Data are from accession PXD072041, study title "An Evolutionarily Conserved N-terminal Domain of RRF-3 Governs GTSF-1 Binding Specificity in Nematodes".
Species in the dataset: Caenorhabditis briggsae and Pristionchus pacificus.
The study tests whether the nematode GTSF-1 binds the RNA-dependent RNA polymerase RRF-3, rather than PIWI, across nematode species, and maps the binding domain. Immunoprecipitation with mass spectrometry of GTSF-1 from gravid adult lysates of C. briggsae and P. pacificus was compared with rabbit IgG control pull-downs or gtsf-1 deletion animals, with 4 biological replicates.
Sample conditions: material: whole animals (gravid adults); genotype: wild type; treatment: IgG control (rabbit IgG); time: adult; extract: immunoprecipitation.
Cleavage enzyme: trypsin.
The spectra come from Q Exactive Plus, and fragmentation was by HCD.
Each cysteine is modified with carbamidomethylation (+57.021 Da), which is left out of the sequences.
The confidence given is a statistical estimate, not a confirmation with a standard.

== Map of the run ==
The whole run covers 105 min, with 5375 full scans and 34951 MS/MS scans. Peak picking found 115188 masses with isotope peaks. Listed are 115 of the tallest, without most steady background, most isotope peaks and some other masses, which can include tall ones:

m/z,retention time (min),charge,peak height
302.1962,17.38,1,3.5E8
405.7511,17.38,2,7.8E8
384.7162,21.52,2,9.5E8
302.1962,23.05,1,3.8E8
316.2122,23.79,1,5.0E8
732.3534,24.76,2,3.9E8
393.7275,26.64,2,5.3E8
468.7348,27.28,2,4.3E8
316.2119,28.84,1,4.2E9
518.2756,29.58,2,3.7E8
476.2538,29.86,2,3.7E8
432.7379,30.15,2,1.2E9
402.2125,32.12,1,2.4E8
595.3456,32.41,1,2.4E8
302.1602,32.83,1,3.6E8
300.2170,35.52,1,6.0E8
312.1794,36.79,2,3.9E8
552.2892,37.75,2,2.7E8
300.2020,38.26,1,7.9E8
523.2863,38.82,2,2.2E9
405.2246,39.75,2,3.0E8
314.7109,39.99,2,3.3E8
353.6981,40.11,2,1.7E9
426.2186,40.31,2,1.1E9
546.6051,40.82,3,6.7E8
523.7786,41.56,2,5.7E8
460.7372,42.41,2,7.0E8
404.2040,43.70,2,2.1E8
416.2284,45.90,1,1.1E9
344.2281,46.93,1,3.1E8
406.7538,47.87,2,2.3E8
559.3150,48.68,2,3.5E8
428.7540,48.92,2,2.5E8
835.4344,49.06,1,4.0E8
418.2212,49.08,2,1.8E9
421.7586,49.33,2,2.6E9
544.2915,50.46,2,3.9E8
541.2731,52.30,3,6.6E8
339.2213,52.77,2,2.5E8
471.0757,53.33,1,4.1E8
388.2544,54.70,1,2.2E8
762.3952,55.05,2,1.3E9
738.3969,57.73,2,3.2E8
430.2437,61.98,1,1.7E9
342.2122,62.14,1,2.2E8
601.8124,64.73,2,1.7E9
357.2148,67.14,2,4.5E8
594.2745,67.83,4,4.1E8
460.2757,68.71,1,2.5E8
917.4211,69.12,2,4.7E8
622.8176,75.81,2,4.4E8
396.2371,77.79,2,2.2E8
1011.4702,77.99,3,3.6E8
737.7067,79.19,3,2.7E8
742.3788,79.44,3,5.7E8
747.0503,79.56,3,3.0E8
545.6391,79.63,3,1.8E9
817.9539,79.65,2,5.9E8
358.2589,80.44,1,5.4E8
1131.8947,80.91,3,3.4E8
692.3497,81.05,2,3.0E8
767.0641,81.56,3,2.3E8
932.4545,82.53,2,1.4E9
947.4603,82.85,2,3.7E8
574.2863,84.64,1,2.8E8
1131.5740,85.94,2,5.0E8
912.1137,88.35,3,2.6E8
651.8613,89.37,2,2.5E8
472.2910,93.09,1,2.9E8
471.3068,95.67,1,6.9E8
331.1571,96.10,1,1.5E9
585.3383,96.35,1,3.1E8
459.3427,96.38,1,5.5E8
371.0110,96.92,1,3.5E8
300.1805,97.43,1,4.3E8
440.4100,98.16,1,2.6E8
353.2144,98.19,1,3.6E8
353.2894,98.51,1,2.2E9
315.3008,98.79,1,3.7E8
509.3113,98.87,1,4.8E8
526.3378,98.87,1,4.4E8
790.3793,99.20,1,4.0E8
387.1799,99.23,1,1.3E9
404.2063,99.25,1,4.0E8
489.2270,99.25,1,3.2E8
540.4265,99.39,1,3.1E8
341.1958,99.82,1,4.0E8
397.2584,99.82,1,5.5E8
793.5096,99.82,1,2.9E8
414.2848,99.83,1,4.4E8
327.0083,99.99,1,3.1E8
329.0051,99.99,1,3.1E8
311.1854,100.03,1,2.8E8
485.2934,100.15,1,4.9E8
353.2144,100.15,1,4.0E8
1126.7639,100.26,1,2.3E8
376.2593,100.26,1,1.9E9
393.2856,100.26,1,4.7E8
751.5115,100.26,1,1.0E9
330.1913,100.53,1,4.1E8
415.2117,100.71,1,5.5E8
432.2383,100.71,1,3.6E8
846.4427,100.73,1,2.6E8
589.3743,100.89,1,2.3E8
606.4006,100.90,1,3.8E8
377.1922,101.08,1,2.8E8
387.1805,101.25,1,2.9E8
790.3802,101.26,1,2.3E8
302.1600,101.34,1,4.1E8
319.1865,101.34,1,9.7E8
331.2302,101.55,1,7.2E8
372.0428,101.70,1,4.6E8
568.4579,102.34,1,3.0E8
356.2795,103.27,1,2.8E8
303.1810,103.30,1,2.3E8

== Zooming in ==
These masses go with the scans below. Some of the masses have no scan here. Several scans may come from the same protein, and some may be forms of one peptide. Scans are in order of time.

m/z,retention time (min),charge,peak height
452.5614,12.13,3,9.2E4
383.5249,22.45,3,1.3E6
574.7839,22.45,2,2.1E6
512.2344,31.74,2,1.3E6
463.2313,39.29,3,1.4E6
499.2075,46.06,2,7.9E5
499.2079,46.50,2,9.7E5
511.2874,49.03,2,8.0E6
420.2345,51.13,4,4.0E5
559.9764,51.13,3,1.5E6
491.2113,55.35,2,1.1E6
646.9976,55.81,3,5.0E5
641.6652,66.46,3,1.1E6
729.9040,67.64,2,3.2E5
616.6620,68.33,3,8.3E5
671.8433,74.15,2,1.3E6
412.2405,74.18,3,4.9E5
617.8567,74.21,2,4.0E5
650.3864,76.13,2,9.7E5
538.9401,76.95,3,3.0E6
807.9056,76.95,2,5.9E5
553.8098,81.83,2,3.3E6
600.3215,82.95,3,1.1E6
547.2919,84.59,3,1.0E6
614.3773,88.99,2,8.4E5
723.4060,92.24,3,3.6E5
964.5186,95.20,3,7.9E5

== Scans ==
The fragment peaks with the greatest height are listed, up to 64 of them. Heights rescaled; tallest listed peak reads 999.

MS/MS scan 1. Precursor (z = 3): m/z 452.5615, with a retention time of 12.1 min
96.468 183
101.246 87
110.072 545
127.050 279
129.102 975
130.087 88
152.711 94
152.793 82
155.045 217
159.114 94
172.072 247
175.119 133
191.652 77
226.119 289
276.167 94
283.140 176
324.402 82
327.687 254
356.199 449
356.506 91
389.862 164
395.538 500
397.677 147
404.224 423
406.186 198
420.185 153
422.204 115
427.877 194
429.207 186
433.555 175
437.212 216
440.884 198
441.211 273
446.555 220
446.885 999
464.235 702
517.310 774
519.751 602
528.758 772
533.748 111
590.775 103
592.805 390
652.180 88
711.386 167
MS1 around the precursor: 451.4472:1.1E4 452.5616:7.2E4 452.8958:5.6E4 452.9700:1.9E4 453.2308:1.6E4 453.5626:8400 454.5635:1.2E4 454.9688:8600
Best hit: GNKESEGHLQTR 99%
Matched peaks:
ion	m/z
parent-NH3^3+	446.89
y4	517.31
y9^2+	528.76
y8^2+	464.24
y9-H2O^2+	519.75
Imm-H	110.07
y10^3+	395.54
y6^2+	356.20
y3	404.22
y10^2+	592.81
y5^2+	327.69
b2	172.07
parent-H2O^3+	446.56
b2-NH3	155.05
int. EGHL	437.21
b4	429.21
b3-NH3	283.14
y11^3+	433.56
y6	711.39
b8^2+	420.19
y1	175.12
y2	276.17

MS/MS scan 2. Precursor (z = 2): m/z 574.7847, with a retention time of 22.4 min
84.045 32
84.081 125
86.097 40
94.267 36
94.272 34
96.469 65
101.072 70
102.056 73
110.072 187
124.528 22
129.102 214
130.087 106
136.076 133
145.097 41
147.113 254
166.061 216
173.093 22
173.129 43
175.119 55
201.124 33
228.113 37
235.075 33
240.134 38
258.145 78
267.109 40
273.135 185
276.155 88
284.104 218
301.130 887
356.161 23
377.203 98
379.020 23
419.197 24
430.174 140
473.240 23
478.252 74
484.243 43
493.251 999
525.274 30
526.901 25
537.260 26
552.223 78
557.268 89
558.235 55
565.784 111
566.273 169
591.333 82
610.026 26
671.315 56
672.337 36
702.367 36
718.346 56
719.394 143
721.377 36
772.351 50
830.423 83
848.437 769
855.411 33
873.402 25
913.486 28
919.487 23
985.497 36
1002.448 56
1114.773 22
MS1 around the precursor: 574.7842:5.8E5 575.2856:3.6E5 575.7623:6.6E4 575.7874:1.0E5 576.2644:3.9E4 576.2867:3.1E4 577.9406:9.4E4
Best hit: YHEQLTTEK 99%
Matched peaks:
ion	m/z
y8^2+	493.25
b2	301.13
y7	848.44
y1	147.11
y1-H2O	129.10
Imm-H	110.07
a2	273.14
parent-NH3^2+	566.27
y6	719.39
b3	430.17
Imm-Y	136.08
Imm-K-NH3	84.08
parent-H2O^2+	565.78
y1-NH3	130.09
y3	377.20
y2	276.16
y7-H2O	830.42
y5	591.33
y2-H2O	258.15
y4	478.25
Imm-E	102.06
Imm-Q	101.07
b5	671.32
b8	1002.45
b4	558.24
y8-H2O^2+	484.24
int. HE	267.11
Imm-L/I	86.10
y6-NH3	702.37
y8	985.50
Imm-E-H2O	84.05
b7	873.40

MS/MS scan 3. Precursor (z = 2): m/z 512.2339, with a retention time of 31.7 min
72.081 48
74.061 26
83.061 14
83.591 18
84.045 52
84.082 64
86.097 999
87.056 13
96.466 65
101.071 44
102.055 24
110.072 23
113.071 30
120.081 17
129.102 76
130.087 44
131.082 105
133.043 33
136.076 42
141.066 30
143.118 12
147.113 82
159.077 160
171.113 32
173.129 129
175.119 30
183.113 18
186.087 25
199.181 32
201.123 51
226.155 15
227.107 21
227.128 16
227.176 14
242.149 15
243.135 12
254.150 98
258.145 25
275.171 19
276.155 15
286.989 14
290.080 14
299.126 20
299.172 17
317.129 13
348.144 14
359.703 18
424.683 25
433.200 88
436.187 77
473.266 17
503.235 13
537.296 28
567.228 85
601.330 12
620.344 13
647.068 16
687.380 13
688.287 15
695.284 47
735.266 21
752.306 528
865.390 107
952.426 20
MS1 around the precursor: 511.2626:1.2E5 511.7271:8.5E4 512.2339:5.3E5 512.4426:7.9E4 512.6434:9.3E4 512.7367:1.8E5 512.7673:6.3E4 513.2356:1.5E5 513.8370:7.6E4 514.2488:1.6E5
Best hit: ASIGQMCEK 99%
Matched peaks:
ion	m/z
Imm-L/I	86.10
y6	752.31
b2	159.08
int. SI-CO	173.13
y7	865.39
a2	131.08
b3-H2O	254.15
y7^2+	433.20
y4	567.23
y1	147.11
y3	436.19
y1-H2O	129.10
Imm-K-NH3	84.08
Imm-E-H2O	84.05
int. SI	201.12
y5	695.28
y1-NH3	130.09
Imm-Q	101.07
Imm-C(cam)	133.04
int. IG	171.11
b2-H2O	141.07
y2-H2O	258.15
int. GQ	186.09
y7-NH3^2+	424.68
Imm-E	102.06
y8	952.43
int. SI-H2O	183.11
int. IGQ	299.17
y2	276.16
y5^2+	348.14
int. CE	290.08
int. GQM	317.13
parent-H2O^2+	503.24
int. IG-CO	143.12

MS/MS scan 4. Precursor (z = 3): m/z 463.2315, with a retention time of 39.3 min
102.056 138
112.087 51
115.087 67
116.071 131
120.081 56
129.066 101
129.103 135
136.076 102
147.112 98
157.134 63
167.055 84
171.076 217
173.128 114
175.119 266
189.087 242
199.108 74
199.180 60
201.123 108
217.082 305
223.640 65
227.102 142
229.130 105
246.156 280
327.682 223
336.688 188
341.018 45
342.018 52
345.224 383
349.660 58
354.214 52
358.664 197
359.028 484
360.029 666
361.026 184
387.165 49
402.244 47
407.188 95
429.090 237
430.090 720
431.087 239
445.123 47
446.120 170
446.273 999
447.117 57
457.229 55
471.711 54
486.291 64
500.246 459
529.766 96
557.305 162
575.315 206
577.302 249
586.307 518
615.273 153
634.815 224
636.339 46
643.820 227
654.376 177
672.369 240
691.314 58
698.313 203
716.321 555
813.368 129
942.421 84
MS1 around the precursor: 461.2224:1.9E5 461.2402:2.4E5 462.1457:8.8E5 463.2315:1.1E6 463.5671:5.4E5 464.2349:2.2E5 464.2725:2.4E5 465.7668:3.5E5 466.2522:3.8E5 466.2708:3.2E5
Best hit: TDLRDDPETVAR 99%
Matched peaks:
ion	m/z
y4	446.27
b6	716.32
y10^2+	586.31
int. DLRD	500.25
y3	345.22
b2	217.08
y2	246.16
y1	175.12
y10-H2O^2+	577.30
a2	189.09
y6	672.37
y11^2+	643.82
y11-H2O^2+	634.82
y6-H2O^2+	327.68
y5	575.32
b6-H2O	698.31
b6^2+	358.66
y6^2+	336.69
y5-H2O	557.31
int. PE	227.10
Imm-E	102.06
b7	813.37
int. TV-CO	173.13
int. TV	201.12
y2-NH3	229.13
y9^2+	529.77
b7^2+	407.19
b8	942.42
int. PE-CO	199.11
y4^2+	223.64
b6-H2O^2+	349.66
parent-H2O^3+	457.23
b8^2+	471.71
Imm-R-NH3	112.09
int. RDD	387.17

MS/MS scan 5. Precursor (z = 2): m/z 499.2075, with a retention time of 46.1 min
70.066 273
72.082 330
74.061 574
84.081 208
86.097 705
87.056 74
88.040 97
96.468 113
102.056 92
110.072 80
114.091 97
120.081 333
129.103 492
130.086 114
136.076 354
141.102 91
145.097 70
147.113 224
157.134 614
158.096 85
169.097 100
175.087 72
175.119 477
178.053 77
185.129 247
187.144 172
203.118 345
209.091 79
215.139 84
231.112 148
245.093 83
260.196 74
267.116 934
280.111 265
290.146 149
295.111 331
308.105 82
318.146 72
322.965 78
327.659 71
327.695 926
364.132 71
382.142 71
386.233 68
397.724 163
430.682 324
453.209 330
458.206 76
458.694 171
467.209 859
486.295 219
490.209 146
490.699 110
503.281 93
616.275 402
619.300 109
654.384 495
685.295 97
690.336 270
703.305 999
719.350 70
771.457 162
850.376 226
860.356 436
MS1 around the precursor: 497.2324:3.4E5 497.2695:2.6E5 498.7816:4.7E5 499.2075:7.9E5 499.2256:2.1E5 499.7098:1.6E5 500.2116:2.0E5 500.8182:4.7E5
Best hit: M(+15.99)FSYYDR 99%
Matched peaks:
ion	m/z
y5	703.31
a2	267.12
parent-CH4SO^2+	467.21
y1	175.12
y4	616.28
Imm-Y	136.08
Imm-F	120.08
b2	295.11
y3	453.21
y6	850.38
y2	290.15
b2-CH4SO	231.11
parent-NH3^2+	490.70
y5-H2O	685.30
Imm-D	88.04
b3-CH4SO	318.15
b3	382.14
b3-H2O	364.13

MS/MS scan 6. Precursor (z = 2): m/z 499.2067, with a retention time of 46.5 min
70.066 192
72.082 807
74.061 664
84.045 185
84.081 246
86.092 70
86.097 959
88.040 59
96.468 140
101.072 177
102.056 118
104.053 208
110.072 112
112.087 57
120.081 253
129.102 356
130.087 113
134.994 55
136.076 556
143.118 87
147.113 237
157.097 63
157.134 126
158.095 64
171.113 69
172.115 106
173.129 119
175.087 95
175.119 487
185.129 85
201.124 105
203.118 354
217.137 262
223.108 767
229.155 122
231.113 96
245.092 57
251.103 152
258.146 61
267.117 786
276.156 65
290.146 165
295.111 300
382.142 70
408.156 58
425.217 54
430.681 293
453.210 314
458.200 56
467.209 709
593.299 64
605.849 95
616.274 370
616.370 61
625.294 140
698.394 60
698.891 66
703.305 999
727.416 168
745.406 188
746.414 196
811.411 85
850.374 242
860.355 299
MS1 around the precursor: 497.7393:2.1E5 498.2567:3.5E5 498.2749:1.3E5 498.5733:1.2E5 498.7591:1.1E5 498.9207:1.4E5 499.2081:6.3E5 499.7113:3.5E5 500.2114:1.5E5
The same precursor as scan 5 and at about the same time. The peaks in common include that scan's b2, b3, y1, y2, y3, y4, y5 and y6.
Best hit: M(+15.99)FSYYDR 99%
Matched peaks:
ion	m/z
y5	703.31
a2	267.12
parent-CH4SO^2+	467.21
Imm-Y	136.08
y1	175.12
y4	616.27
y3	453.21
b2	295.11
Imm-F	120.08
y6	850.37
Imm-M	104.05
y2	290.15
b2-CH4SO	231.11
b3	382.14
y1-NH3	158.10
Imm-D	88.04
Imm-R-NH3	112.09

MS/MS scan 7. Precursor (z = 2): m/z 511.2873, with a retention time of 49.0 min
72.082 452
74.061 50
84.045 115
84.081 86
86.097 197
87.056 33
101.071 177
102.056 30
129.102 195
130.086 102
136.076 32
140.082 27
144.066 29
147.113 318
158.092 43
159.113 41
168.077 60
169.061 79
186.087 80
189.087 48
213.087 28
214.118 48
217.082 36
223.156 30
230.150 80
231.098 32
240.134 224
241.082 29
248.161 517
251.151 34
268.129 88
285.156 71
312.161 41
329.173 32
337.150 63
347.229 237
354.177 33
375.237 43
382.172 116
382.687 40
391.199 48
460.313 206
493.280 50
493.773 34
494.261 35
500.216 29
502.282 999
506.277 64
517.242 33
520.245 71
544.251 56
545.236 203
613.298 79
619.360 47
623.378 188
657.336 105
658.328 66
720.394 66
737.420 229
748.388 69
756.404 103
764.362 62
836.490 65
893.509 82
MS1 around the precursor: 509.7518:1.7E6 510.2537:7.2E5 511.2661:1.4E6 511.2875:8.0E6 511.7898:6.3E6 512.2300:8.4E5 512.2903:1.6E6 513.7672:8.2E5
Best hit: QGVNYLVTK 99%
Matched peaks:
ion	m/z
parent-H2O^2+	502.28
y2	248.16
Imm-V	72.08
y1	147.11
y3	347.23
y6	737.42
y4	460.31
b5-NH3	545.24
Imm-L/I	86.10
y1-H2O	129.10
y5	623.38
a1	101.07
b4-NH3	382.17
Imm-Q-NH3	84.05
b6-H2O	657.34
b7-H2O	756.40
y1-NH3	130.09
b3-NH3	268.13
Imm-K-NH3	84.08
y8	893.51
y2-H2O	230.15
b2	186.09
b2-NH3	169.06
b3	285.16
y6-NH3	720.39
y7	836.49
b2-H2O	168.08
b5-H2O	544.25
Imm-T	74.06
int. VN	214.12
int. NYL	391.20
a2	158.09
Imm-N	87.06
Imm-Y	136.08

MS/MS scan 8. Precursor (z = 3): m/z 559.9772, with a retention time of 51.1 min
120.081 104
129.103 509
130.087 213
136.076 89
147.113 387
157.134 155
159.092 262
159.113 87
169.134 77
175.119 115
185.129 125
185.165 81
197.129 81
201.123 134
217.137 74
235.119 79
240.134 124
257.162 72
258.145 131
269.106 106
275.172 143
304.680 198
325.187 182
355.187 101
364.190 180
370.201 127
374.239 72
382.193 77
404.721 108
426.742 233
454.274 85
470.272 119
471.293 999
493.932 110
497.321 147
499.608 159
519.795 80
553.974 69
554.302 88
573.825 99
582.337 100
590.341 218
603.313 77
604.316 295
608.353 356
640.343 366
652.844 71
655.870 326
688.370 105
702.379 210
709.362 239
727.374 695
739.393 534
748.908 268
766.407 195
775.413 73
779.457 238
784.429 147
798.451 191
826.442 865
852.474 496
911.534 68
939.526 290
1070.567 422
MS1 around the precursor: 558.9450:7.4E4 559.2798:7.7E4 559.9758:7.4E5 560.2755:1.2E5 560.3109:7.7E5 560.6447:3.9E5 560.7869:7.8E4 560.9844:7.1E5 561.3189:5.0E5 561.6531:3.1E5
Best hit: RPISADSVIMHPVQK 99%
Matched peaks:
ion	m/z
y4	471.29
b8	826.44
b7	727.37
y6	739.39
y1-H2O	129.10
y7	852.47
b10	1070.57
y1	147.11
b6	640.34
y5	608.35
b11^2+	604.32
b9	939.53
b7-H2O	709.36
y7^2+	426.74
y1-NH3	130.09
b13^2+	702.38
y5^2+	304.68
b14^2+	766.41
a8	798.45
int. PVQ	325.19
b7^2+	364.19
y2	275.17
int. IS	201.12
y2-NH3	258.15
y6^2+	370.20
b9^2+	470.27
b3-H2O^2+	175.12
b8-H2O^2+	404.72
int. MH	269.11
b7-H2O^2+	355.19
parent-NH3^3+	554.30
b4	454.27
int. PV	197.13
y9^2+	519.80
int. HP	235.12
int. IMH	382.19
int. PV-CO	169.13
y3	374.24
y2-H2O	257.16
b12^2+	652.84
parent-H2O^3+	553.97
a9	911.53

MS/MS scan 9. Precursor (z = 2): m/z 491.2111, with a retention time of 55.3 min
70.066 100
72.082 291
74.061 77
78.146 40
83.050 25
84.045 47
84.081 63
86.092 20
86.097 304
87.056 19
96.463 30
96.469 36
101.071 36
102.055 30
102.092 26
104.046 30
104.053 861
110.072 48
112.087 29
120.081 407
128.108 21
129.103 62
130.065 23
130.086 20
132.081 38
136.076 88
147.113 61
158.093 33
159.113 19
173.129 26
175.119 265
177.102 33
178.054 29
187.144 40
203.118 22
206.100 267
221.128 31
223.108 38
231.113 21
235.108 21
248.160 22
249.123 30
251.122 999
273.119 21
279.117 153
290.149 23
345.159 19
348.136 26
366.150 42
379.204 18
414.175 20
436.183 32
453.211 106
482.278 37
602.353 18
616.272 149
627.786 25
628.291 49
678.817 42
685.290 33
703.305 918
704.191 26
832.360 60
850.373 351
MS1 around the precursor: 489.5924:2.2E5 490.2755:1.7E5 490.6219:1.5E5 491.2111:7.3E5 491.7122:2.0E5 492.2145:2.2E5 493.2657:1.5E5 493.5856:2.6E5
Against scan 6, the neutral mass is about 15.99 Da lighter. Shared peaks include scan 6's y1, y2, y3, y4, y5 and y6. Shifted by that mass: that scan's b2 to 279.12, b3 to 366.15.
Best hit: MFSYYDR 99%
Matched peaks:
ion	m/z
a2	251.12
y5	703.31
Imm-M	104.05
Imm-F	120.08
y6	850.37
y1	175.12
b2	279.12
y4	616.27
y3	453.21
Imm-Y	136.08
y6-H2O	832.36
b3	366.15
y5-H2O	685.29
y1-NH3	158.09
y3-NH3	436.18
Imm-R-NH3	112.09
b3-H2O	348.14
y2	290.15
y2-NH3	273.12
int. FS	235.11

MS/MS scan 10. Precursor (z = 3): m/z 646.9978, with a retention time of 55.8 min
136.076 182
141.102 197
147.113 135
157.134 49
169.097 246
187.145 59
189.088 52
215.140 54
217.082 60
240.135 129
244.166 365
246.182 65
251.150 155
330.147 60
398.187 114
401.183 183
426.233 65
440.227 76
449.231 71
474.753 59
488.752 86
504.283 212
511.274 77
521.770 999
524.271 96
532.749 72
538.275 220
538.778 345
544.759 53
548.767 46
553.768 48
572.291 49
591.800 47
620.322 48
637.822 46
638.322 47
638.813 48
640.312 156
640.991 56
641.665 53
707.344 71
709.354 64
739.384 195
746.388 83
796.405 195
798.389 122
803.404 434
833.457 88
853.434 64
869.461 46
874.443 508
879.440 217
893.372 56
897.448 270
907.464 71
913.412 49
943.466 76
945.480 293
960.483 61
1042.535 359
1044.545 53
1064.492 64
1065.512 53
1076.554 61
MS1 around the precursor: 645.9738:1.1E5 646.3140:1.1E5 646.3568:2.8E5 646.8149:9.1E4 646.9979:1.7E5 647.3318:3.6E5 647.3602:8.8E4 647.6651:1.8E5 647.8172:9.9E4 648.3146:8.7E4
Best hit: LHM(+15.99)IEVGTPAAGNQPYPK 99%
Matched peaks:
ion	m/z
y10^2+	521.77
y8	874.44
y7	803.40
y2	244.17
y10	1042.54
y9	945.48
b8	897.45
int. PA	169.10
b8-H2O	879.44
y4	504.28
int. PA-CO	141.10
b7	796.41
b6	739.38
Imm-Y	136.08
b5	640.31
b2	251.15
y1	147.11
int. PAA	240.14
b3	398.19
b10-H2O^2+	524.27
b8-CH4SO	833.46
b9-H2O^2+	488.75
y6	746.39
b4	511.27
b8-H2O^2+	440.23
b8^2+	449.23
b14-H2O^2+	709.35
parent-H2O^3+	640.99
y11^2+	572.29
y12-H2O^2+	591.80
a8	869.46

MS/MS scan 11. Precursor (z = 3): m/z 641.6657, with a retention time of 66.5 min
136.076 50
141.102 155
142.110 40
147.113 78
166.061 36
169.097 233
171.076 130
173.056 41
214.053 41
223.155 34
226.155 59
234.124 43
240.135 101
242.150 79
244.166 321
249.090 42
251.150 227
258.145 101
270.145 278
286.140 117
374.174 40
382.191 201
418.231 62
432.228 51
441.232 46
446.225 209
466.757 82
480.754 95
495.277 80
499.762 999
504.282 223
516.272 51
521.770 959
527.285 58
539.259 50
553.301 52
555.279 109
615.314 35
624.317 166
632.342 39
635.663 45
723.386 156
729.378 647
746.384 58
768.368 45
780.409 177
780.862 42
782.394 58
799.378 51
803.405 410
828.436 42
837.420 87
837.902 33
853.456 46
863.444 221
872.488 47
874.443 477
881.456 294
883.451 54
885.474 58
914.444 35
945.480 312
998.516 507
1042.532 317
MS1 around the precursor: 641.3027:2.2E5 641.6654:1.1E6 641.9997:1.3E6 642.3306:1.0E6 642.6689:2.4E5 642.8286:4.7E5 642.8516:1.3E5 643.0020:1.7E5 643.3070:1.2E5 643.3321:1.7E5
Compared with scan 10, the neutral mass is about 16.00 Da lighter. The peaks in common include that scan's y2, y4, y6, y7, y8, y9, y10 and y10^2+. Moved by the same mass: that scan's b3 to 382.19, b4 to 495.28, b5 to 624.32, b6 to 723.39, b7 to 780.41.
Best hit: LHMIEVGTPAAGNQPYPK 99%
Matched peaks:
ion	m/z
y10^2+	521.77
y8	874.44
y7	803.41
y2	244.17
y10	1042.53
y9	945.48
b8	881.46
int. TPA	270.15
int. PA	169.10
b2	251.15
y4	504.28
b8-H2O	863.44
b3	382.19
b7	780.41
b5	624.32
b6	723.39
int. PA-CO	141.10
int. EVG	286.14
int. PAA	240.14
int. VGT	258.15
b9-H2O^2+	480.75
b4	495.28
y1	147.11
y2-H2O	226.16
y6	746.38
b8-H2O^2+	432.23
b10-H2O^2+	516.27
Imm-Y	136.08
int. PAAGNQ	539.26
b8^2+	441.23
a8	853.46
parent-H2O^3+	635.66
int. MIE	374.17
y5	632.34
y5-NH3	615.31
a2	223.16

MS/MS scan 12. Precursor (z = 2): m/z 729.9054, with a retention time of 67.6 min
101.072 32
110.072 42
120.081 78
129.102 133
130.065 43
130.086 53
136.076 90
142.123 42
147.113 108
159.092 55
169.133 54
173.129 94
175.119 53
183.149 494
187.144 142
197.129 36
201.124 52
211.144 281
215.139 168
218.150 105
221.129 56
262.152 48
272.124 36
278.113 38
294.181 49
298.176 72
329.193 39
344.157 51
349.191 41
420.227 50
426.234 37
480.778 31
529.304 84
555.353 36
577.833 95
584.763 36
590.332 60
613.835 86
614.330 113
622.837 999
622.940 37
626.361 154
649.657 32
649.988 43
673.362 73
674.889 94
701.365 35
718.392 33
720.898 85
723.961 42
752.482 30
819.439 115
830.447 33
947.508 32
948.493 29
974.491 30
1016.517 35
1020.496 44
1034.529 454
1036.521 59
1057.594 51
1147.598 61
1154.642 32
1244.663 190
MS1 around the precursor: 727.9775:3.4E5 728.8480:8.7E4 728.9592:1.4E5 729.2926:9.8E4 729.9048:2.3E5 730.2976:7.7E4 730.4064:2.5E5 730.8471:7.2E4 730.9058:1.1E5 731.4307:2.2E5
Best hit: LTPISQTQGLAMAK 99%
Matched peaks:
ion	m/z
y12^2+	622.84
int. PI-CO	183.15
y10	1034.53
int. PI	211.14
y12	1244.66
b2	215.14
a2	187.14
y1-H2O	129.10
y8	819.44
y12-NH3^2+	614.33
y1	147.11
y2	218.15
y12-H2O^2+	613.84
parent-H2O^2+	720.90
y13^2+	673.36
int. PIS	298.18
y6	590.33
y1-NH3	130.09
y2-NH3	201.12
y4	420.23
b3-H2O	294.18
y3	349.19
int. PISQ	426.23
b2-H2O	197.13
y10-H2O	1016.52
y7-NH3	701.37
y7	718.39
Imm-Q	101.07
y9	947.51

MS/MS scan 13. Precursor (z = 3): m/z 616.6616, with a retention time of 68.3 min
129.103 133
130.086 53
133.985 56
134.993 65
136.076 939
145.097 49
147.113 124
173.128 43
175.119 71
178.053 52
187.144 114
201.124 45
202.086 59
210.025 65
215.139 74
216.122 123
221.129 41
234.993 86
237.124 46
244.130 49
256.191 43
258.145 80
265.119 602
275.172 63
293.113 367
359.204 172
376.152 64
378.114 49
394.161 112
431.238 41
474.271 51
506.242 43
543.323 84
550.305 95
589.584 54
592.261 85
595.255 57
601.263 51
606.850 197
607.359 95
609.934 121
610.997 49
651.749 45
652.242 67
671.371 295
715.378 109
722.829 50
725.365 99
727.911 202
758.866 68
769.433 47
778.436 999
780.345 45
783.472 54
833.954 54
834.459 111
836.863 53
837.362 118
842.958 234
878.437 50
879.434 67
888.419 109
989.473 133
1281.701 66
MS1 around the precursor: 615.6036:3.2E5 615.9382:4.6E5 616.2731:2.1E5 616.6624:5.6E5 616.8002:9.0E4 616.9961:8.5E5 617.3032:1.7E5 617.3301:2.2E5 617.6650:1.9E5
Best hit: YETLELCRPVIAQQK 99%
Matched peaks:
ion	m/z
y13^2+	778.44
Imm-Y	136.08
a2	265.12
b2	293.11
y11^2+	671.37
y14^2+	842.96
y12^2+	727.91
y10^2+	606.85
y1-H2O	129.10
y1	147.11
int. TL-CO	187.14
b3	394.16
y9^2+	550.31
y2-NH3	258.15
int. TL	215.14
b3-H2O	376.15
y2	275.17
y14-H2O^2+	833.95
y7	783.47
y1-NH3	130.09
y4	474.27
y13-H2O^2+	769.43

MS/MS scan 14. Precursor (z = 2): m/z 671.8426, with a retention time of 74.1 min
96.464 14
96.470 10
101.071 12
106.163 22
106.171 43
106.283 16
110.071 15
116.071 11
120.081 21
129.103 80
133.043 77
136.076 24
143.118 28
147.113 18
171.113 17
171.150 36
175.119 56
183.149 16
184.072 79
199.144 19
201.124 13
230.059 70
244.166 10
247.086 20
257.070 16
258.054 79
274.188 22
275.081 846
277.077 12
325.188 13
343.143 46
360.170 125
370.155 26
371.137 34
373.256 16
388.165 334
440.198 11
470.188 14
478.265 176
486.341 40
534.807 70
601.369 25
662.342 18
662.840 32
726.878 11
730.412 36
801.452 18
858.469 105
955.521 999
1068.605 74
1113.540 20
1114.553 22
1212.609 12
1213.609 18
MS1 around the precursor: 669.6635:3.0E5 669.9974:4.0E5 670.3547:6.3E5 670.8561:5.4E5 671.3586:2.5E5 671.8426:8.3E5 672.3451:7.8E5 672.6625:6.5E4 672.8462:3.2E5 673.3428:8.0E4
Best hit: CNLPGAEDLVVR 99%
Matched peaks:
ion	m/z
y9	955.52
b2	275.08
b3	388.17
y9^2+	478.27
a3	360.17
y8	858.47
b2-NH3	258.05
a1	133.04
y10	1068.61
y10^2+	534.81
y1	175.12
y4	486.34
y6	730.41
int. VV-CO	171.15
b3-NH3	371.14
parent-H2O^2+	662.84
b3-H2O	370.16
y5	601.37
y2	274.19
a2	247.09
int. VV	199.14
y7	801.45
b2-H2O	257.07
y3	373.26
int. PGAED	470.19
int. NLP	325.19

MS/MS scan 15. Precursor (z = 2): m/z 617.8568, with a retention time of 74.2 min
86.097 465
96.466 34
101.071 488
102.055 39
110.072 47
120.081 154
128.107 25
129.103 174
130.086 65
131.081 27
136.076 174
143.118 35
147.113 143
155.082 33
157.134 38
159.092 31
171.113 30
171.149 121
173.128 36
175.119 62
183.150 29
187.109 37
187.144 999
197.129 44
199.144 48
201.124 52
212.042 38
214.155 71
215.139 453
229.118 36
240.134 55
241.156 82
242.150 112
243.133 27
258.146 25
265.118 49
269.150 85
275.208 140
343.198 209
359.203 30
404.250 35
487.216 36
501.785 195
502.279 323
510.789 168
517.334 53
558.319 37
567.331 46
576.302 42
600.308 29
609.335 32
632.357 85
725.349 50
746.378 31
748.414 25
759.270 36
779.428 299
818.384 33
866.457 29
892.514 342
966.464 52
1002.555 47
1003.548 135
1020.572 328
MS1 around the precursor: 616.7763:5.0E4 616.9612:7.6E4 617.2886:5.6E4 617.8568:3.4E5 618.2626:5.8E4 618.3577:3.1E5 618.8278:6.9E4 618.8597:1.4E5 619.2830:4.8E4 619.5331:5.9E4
Best hit: TLQIFDIEKK 99%
Matched peaks:
ion	m/z
a2	187.14
Imm-Q	101.07
Imm-L/I	86.10
b2	215.14
y7	892.51
y8	1020.57
y8-NH3^2+	502.28
y6	779.43
b3	343.20
y8-H2O^2+	501.79
y1-H2O	129.10
y8^2+	510.79
Imm-F	120.08
y1	147.11
y2	275.21
y8-NH3	1003.55
int. LQ	242.15
y5	632.36
int. LQ-CO	214.16
y1-NH3	130.09
int. EK-H2O	240.13
y4	517.33
int. DI-CO	201.12
y8-H2O	1002.56
y9^2+	567.33
b2-H2O	197.13
Imm-E	102.06
int. DI	229.12
y3	404.25
int. IE	243.13
int. EK	258.15

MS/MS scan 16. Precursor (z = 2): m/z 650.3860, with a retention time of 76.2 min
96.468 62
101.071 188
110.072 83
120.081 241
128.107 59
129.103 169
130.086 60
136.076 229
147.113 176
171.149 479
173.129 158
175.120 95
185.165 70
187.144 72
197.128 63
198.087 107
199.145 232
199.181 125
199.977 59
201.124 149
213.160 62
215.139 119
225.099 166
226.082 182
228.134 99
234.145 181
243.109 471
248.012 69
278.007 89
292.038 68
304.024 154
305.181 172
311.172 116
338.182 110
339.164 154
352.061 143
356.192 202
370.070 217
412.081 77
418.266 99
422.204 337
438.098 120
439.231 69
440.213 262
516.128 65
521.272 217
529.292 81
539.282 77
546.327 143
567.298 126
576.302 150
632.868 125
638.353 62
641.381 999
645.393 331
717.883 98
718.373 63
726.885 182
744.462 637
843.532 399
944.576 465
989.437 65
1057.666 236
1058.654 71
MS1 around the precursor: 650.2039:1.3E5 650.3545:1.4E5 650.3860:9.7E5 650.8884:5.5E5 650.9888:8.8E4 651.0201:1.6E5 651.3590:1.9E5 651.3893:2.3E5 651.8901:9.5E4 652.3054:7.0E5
Best hit: QNLTVVVQIASK 99%
Matched peaks:
ion	m/z
parent-H2O^2+	641.38
y7	744.46
int. VV-CO	171.15
b2	243.11
y9	944.58
y8	843.53
y6	645.39
b4-NH3	440.21
y10	1057.67
int. VV	199.15
b3	356.19
a1	101.07
b2-NH3	226.08
y2	234.15
y1	147.11
y3	305.18
y1-H2O	129.10
b2-H2O	225.10
int. TV-CO	173.13
b3-NH3	339.16
int. TV	201.12
y5	546.33
int. LT	215.14
b3-H2O	338.18
int. NL	228.13
y4	418.27
b5-NH3	539.28
int. LT-CO	187.14
b4-H2O	439.23
int. LT-H2O	197.13
b6-NH3	638.35
y1-NH3	130.09

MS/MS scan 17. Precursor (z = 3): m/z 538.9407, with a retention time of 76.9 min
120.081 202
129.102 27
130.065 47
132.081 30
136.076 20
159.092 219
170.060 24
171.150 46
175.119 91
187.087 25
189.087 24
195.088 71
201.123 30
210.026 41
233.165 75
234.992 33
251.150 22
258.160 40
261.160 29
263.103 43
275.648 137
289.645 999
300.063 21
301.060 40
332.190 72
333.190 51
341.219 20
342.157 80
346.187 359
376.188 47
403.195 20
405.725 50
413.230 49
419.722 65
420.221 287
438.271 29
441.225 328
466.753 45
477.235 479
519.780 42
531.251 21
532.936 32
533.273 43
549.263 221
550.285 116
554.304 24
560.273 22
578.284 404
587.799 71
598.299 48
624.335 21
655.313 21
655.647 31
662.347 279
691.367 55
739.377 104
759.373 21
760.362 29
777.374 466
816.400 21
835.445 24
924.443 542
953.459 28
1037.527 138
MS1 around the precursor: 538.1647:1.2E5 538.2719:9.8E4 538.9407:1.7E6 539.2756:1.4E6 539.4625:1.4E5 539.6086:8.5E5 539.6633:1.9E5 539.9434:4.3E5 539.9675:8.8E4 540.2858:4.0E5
Best hit: HGFVHLFDLESGTR 99%
Matched peaks:
ion	m/z
b5^2+	289.65
y8	924.44
b8^2+	477.24
y7	777.37
b5	578.28
b6^2+	346.19
b4	441.23
y4	420.22
y6	662.35
y5	549.26
Imm-F	120.08
y9	1037.53
a5	550.29
y13^2+	739.38
y1	175.12
b3	342.16
int. LF-CO	233.17
y10^2+	587.80
b2	195.09
b7^2+	419.72
b6	691.37
y3	333.19
a4	413.23
b10^2+	598.30
int. LFD	376.19
int. FD	263.10
parent-H2O^3+ 13C	533.27
parent-H2O^3+	532.94
int. LF	261.16
b8	953.46
int. HL	251.15
b5-H2O	560.27
y5-H2O	531.25
y4-NH3	403.20

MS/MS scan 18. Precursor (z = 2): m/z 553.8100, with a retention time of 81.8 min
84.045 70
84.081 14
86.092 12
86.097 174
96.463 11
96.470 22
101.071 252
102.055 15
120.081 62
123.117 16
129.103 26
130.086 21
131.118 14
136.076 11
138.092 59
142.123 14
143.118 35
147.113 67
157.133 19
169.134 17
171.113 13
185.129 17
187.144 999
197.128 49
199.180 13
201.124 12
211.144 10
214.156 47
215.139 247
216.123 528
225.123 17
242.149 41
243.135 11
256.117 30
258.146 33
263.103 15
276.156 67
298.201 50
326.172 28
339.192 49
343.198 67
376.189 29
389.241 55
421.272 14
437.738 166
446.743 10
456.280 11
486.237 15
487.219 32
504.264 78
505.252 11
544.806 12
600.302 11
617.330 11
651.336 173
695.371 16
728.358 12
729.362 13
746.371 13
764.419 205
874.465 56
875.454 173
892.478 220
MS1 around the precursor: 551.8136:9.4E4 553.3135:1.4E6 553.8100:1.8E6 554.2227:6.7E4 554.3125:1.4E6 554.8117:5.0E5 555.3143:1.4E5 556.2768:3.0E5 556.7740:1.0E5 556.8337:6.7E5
Relative to scan 15, this peptide measures about 128.09 Da lighter. Recurring here: scan 15's b2, b3 and y1. Moved by the same mass: that scan's y3 to 276.16 (y2 here), y4 to 389.24 (y3 here), y5 to 504.26 (y4 here), y6 to 651.34 (y5 here), y7 to 764.42 (y6 here).
Best hit: TLQIFDIEK 99%
Matched peaks:
ion	m/z
a2	187.14
Imm-Q	101.07
b2	215.14
y7	892.48
y6	764.42
Imm-L/I	86.10
y5	651.34
y7-NH3	875.45
y7-H2O^2+	437.74
y4	504.26
Imm-E-H2O	84.05
y1	147.11
b3	343.20
y2	276.16
Imm-F	120.08
y7-H2O	874.47
y3	389.24
b2-H2O	197.13
int. LQ-CO	214.16
int. LQ	242.15
y2-H2O	258.15
int. IFD	376.19
y5^2+	326.17
y1-H2O	129.10
y1-NH3	130.09
int. IE-H2O	225.12
Imm-E	102.06
int. FD	263.10
Imm-K-NH3	84.08
parent-H2O^2+	544.81
b4	456.28
int. IE	243.14
y7^2+	446.74

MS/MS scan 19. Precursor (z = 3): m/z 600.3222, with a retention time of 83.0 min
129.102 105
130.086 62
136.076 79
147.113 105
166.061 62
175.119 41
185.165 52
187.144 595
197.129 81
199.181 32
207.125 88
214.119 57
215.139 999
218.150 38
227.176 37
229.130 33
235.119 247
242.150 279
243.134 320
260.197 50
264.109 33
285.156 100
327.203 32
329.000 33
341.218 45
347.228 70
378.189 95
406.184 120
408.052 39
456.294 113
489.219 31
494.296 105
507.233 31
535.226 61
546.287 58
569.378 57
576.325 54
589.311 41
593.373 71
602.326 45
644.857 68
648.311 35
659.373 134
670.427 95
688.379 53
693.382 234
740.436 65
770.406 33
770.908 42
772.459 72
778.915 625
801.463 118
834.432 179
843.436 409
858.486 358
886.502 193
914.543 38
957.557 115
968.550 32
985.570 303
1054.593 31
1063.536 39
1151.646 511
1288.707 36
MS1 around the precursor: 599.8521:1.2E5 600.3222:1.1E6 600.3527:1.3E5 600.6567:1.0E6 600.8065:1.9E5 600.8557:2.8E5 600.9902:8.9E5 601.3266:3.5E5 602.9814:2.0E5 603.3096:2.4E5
Best hit: LEGNPHPSNLFVFSLK 99%
Matched peaks:
ion	m/z
a2	215.14
y14^2+	778.92
y10	1151.65
y15^2+	843.44
b2	243.13
int. PH	235.12
y12^2+	693.38
y15-H2O^2+	834.43
int. GNPH	406.18
y4	494.30
y1-H2O	129.10
y1	147.11
int. PH-CO	207.13
y3	347.23
y11^2+	644.86
y6	740.44
y1-NH3	130.09
y10^2+	576.33
y2	260.20
y14-NH3^2+ 13C	770.91
y11	1288.71
b6	648.31
y14-NH3^2+	770.41
y9	1054.59

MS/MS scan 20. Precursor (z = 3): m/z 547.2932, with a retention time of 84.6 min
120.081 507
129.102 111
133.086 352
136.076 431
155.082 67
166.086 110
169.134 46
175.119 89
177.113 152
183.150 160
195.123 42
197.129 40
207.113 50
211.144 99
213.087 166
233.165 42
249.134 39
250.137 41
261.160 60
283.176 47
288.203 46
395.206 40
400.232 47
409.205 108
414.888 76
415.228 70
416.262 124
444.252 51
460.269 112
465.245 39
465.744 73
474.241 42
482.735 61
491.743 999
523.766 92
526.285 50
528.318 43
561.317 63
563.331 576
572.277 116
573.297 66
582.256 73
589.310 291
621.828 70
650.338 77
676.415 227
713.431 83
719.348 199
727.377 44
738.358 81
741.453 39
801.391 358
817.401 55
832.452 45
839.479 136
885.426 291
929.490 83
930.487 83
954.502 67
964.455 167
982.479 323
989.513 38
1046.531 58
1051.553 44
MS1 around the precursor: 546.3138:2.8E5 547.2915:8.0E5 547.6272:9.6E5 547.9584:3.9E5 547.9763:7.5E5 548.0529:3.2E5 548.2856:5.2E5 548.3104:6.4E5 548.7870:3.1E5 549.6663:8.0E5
Best hit: RVGFEPDYLFQLR 99%
Matched peaks:
ion	m/z
y4	563.33
b2-NH3^2+	120.08
Imm-Y	136.08
b7	801.39
b5	589.31
y5	676.42
b8	964.46
int. PD	213.09
y6	839.48
y3	416.26
b4	460.27
y1	175.12
y7	954.50
a5	561.32
b8^2+	482.74
int. LF	261.16
y8^2+	526.29
y2	288.20
y8	1051.55
int. LF-CO	233.17

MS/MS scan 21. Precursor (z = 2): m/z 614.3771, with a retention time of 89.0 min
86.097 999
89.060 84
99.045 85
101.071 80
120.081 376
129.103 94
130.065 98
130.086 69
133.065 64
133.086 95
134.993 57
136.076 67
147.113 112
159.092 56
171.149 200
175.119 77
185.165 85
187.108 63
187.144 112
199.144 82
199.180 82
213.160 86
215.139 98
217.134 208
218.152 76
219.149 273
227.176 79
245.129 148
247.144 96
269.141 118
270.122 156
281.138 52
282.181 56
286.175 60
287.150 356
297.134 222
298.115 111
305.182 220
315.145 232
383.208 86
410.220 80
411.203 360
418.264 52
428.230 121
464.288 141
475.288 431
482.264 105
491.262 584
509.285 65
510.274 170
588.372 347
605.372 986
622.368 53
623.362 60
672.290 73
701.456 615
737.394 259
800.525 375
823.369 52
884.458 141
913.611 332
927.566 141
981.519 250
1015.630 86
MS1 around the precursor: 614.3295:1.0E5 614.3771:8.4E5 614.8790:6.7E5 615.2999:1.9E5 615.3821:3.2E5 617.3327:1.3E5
Best hit: QWLVLIGISAK 99%
Matched peaks:
ion	m/z
Imm-L/I	86.10
parent-H2O^2+	605.37
y7	701.46
y5	475.29
y8	800.53
b3-NH3	411.20
a2	287.15
y6	588.37
y9	913.61
b2	315.15
b2-H2O	297.13
y3	305.18
b4-NH3	510.27
b3	428.23
y1	147.11
b2-NH3	298.12
y1-H2O	129.10
int. LV	213.16
int. LV-CO	185.17
int. LI-CO	199.18
a1	101.07
b3-H2O	410.22
int. LI	227.18
y2	218.15
y1-NH3	130.09
b4-H2O	509.29
b5-NH3	623.36
y6-NH3^2+	286.18
Imm-W	159.09
b5-H2O	622.37
y4	418.26

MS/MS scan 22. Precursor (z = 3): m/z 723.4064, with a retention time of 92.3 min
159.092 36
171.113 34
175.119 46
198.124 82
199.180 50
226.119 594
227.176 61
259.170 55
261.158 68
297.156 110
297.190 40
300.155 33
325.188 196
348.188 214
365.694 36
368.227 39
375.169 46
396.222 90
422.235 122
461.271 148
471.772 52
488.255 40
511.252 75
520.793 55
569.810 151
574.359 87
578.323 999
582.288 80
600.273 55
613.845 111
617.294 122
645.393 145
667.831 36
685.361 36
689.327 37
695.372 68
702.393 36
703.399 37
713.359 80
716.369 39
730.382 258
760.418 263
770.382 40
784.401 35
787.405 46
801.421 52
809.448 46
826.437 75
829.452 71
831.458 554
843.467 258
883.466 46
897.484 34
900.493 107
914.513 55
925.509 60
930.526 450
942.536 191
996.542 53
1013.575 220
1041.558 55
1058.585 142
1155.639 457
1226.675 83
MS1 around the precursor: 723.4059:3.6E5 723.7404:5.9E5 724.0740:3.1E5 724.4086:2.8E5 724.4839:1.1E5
Best hit: LLEM(+15.99)NLLVAPQVADAILSNK 99%
Matched peaks:
ion	m/z
y11^2+	578.32
int. PQ	226.12
y8	831.46
y11	1155.64
y9	930.53
y7	760.42
b7	843.47
b6	730.38
b9	1013.58
y3	348.19
int. PQV	325.19
b8	942.54
y11-NH3^2+	569.81
y4	461.27
y6	645.39
y10	1058.59
b5	617.29
y12^2+	613.85
int. APQ	297.16
int. VAPQ	396.22
y5	574.36
y12	1226.68
int. PQ-CO	198.12
b6-NH3	713.36
int. PQVADA	582.29
int. PQVAD	511.25
b7-NH3	826.44
y2	261.16
b2	227.18
b8-NH3	925.51
b5-NH3	600.27
y10-H2O^2+	520.79
y10-NH3	1041.56
b9-NH3	996.54
a2	199.18
int. M(+15.99)NL	375.17
int. M(+15.99)NLL	488.26
int. VA	171.11
int. DAI	300.16

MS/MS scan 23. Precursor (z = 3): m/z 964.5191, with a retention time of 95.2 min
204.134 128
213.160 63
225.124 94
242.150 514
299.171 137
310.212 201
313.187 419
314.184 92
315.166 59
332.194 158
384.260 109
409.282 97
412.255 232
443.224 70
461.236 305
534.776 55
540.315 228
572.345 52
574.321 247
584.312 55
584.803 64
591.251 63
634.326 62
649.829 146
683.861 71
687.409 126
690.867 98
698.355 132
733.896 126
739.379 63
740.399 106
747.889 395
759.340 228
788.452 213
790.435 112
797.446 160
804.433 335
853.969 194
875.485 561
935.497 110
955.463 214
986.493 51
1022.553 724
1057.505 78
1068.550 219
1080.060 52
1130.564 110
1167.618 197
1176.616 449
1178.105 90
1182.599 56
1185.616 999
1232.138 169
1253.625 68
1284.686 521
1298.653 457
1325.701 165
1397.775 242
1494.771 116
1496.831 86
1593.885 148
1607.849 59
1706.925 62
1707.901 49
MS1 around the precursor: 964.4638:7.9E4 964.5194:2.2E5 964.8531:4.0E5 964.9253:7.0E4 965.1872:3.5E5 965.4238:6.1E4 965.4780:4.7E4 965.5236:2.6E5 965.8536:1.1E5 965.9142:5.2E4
Best hit: LQAVQPPHDGSPAPVLVYFSTLLEQGK 99%
Matched peaks:
ion	m/z
y10	1185.62
y9	1022.55
y8	875.49
y11	1284.69
b2	242.15
b13	1298.65
y22^2+	1176.62
b3	313.19
b15^2+	747.89
b16^2+	804.43
y4	461.24
y5	574.32
y12	1397.78
b4	412.26
b5	540.32
y7	788.45
int. PVL	310.21
b17^2+	853.97
y23-NH3^2+	1232.14
y25^2+	1325.70
y14^2+	797.45
y3	332.19
y14	1593.89
b13^2+	649.83
int. QAV	299.17
b14^2+	698.36
y2	204.13
y6	687.41
b15	1494.77
b18^2+	935.50
b11	1130.56
a4	384.26
int. PVLV	409.28
b2-NH3	225.12
y3-H2O	314.18
y13	1496.83
y4-H2O	443.22
y10-NH3^2+	584.80
int. VL	213.16
b15-NH3^2+	739.38
int. PPHDGS	591.25
b17	1706.93
b16	1607.85
y3-NH3	315.17
y10-H2O^2+	584.31
int. PVLVY	572.35

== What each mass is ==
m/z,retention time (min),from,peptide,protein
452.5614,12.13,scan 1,GNKESEGHLQTR,Clathrin heavy chain (A0A2A6BAN3)
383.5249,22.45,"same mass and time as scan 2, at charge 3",YHEQLTTEK,Clathrin heavy chain (A0A2A6BAN3)
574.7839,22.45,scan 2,YHEQLTTEK,Clathrin heavy chain (A0A2A6BAN3)
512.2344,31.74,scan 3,ASIGQMCEK,Clathrin heavy chain (A0A2A6BAN3)
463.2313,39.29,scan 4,TDLRDDPETVAR,Tsg-101 protein (A0A2A6CBF6)
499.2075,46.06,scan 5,M(+15.99)FSYYDR,Clathrin heavy chain (A0A2A6BAN3)
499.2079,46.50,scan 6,M(+15.99)FSYYDR,Clathrin heavy chain (A0A2A6BAN3)
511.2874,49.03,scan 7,QGVNYLVTK,Clathrin heavy chain (A0A2A6BAN3)
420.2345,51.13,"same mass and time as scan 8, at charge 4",RPISADSVIMHPVQK,Clathrin heavy chain (A0A2A6BAN3)
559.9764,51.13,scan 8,RPISADSVIMHPVQK,Clathrin heavy chain (A0A2A6BAN3)
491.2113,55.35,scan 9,MFSYYDR,Clathrin heavy chain (A0A2A6BAN3)
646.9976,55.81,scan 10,LHM(+15.99)IEVGTPAAGNQPYPK,Clathrin heavy chain (A0A2A6BAN3)
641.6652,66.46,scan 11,LHMIEVGTPAAGNQPYPK,Clathrin heavy chain (A0A2A6BAN3)
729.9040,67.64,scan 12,LTPISQTQGLAMAK,Tsg-101 protein (A0A2A6CBF6)
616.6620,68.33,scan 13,YETLELCRPVIAQQK,Clathrin heavy chain (A0A2A6BAN3)
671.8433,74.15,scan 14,CNLPGAEDLVVR,Clathrin heavy chain (A0A2A6BAN3)
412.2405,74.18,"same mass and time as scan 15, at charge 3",TLQIFDIEKK,Clathrin heavy chain (A0A2A6BAN3)
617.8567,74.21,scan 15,TLQIFDIEKK,Clathrin heavy chain (A0A2A6BAN3)
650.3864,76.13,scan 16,QNLTVVVQIASK,Clathrin heavy chain (A0A2A6BAN3)
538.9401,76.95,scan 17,HGFVHLFDLESGTR,Clathrin heavy chain (A0A2A6BAN3)
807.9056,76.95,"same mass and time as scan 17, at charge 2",HGFVHLFDLESGTR,Clathrin heavy chain (A0A2A6BAN3)
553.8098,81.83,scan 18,TLQIFDIEK,Clathrin heavy chain (A0A2A6BAN3)
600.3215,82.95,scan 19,LEGNPHPSNLFVFSLK,Clathrin heavy chain (A0A2A6BAN3)
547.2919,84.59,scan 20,RVGFEPDYLFQLR,Clathrin heavy chain (A0A2A6BAN3)
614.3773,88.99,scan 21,QWLVLIGISAK,Clathrin heavy chain (A0A2A6BAN3)
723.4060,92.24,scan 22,LLEM(+15.99)NLLVAPQVADAILSNK,Clathrin heavy chain (A0A2A6BAN3)
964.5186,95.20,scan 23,LQAVQPPHDGSPAPVLVYFSTLLEQGK,Clathrin heavy chain (A0A2A6BAN3)

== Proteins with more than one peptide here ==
- Scans 1, 2, 3, 5, 6, 7, 8, 9, 10, 11, 13, 14, 15, 16, 17, 18, 19, 20, 21, 22 and 23: 18 peptides of Clathrin heavy chain (WBGene00272192, A0A2A6BAN3, Pristionchus pacificus). These scans cover residues 62-76, 85-94, 161-171, 204-219, 226-243, 268-290, 352-363, 398-424, 428-442, 505-517, 572-619 and 677-697 of its 1681 residues.
- Scans 4 and 12: 2 peptides of Tsg-101 protein (WBGene00097126, A0A2A6CBF6, Pristionchus pacificus). These scans cover residues 563-574 and 580-593 of its 637 residues.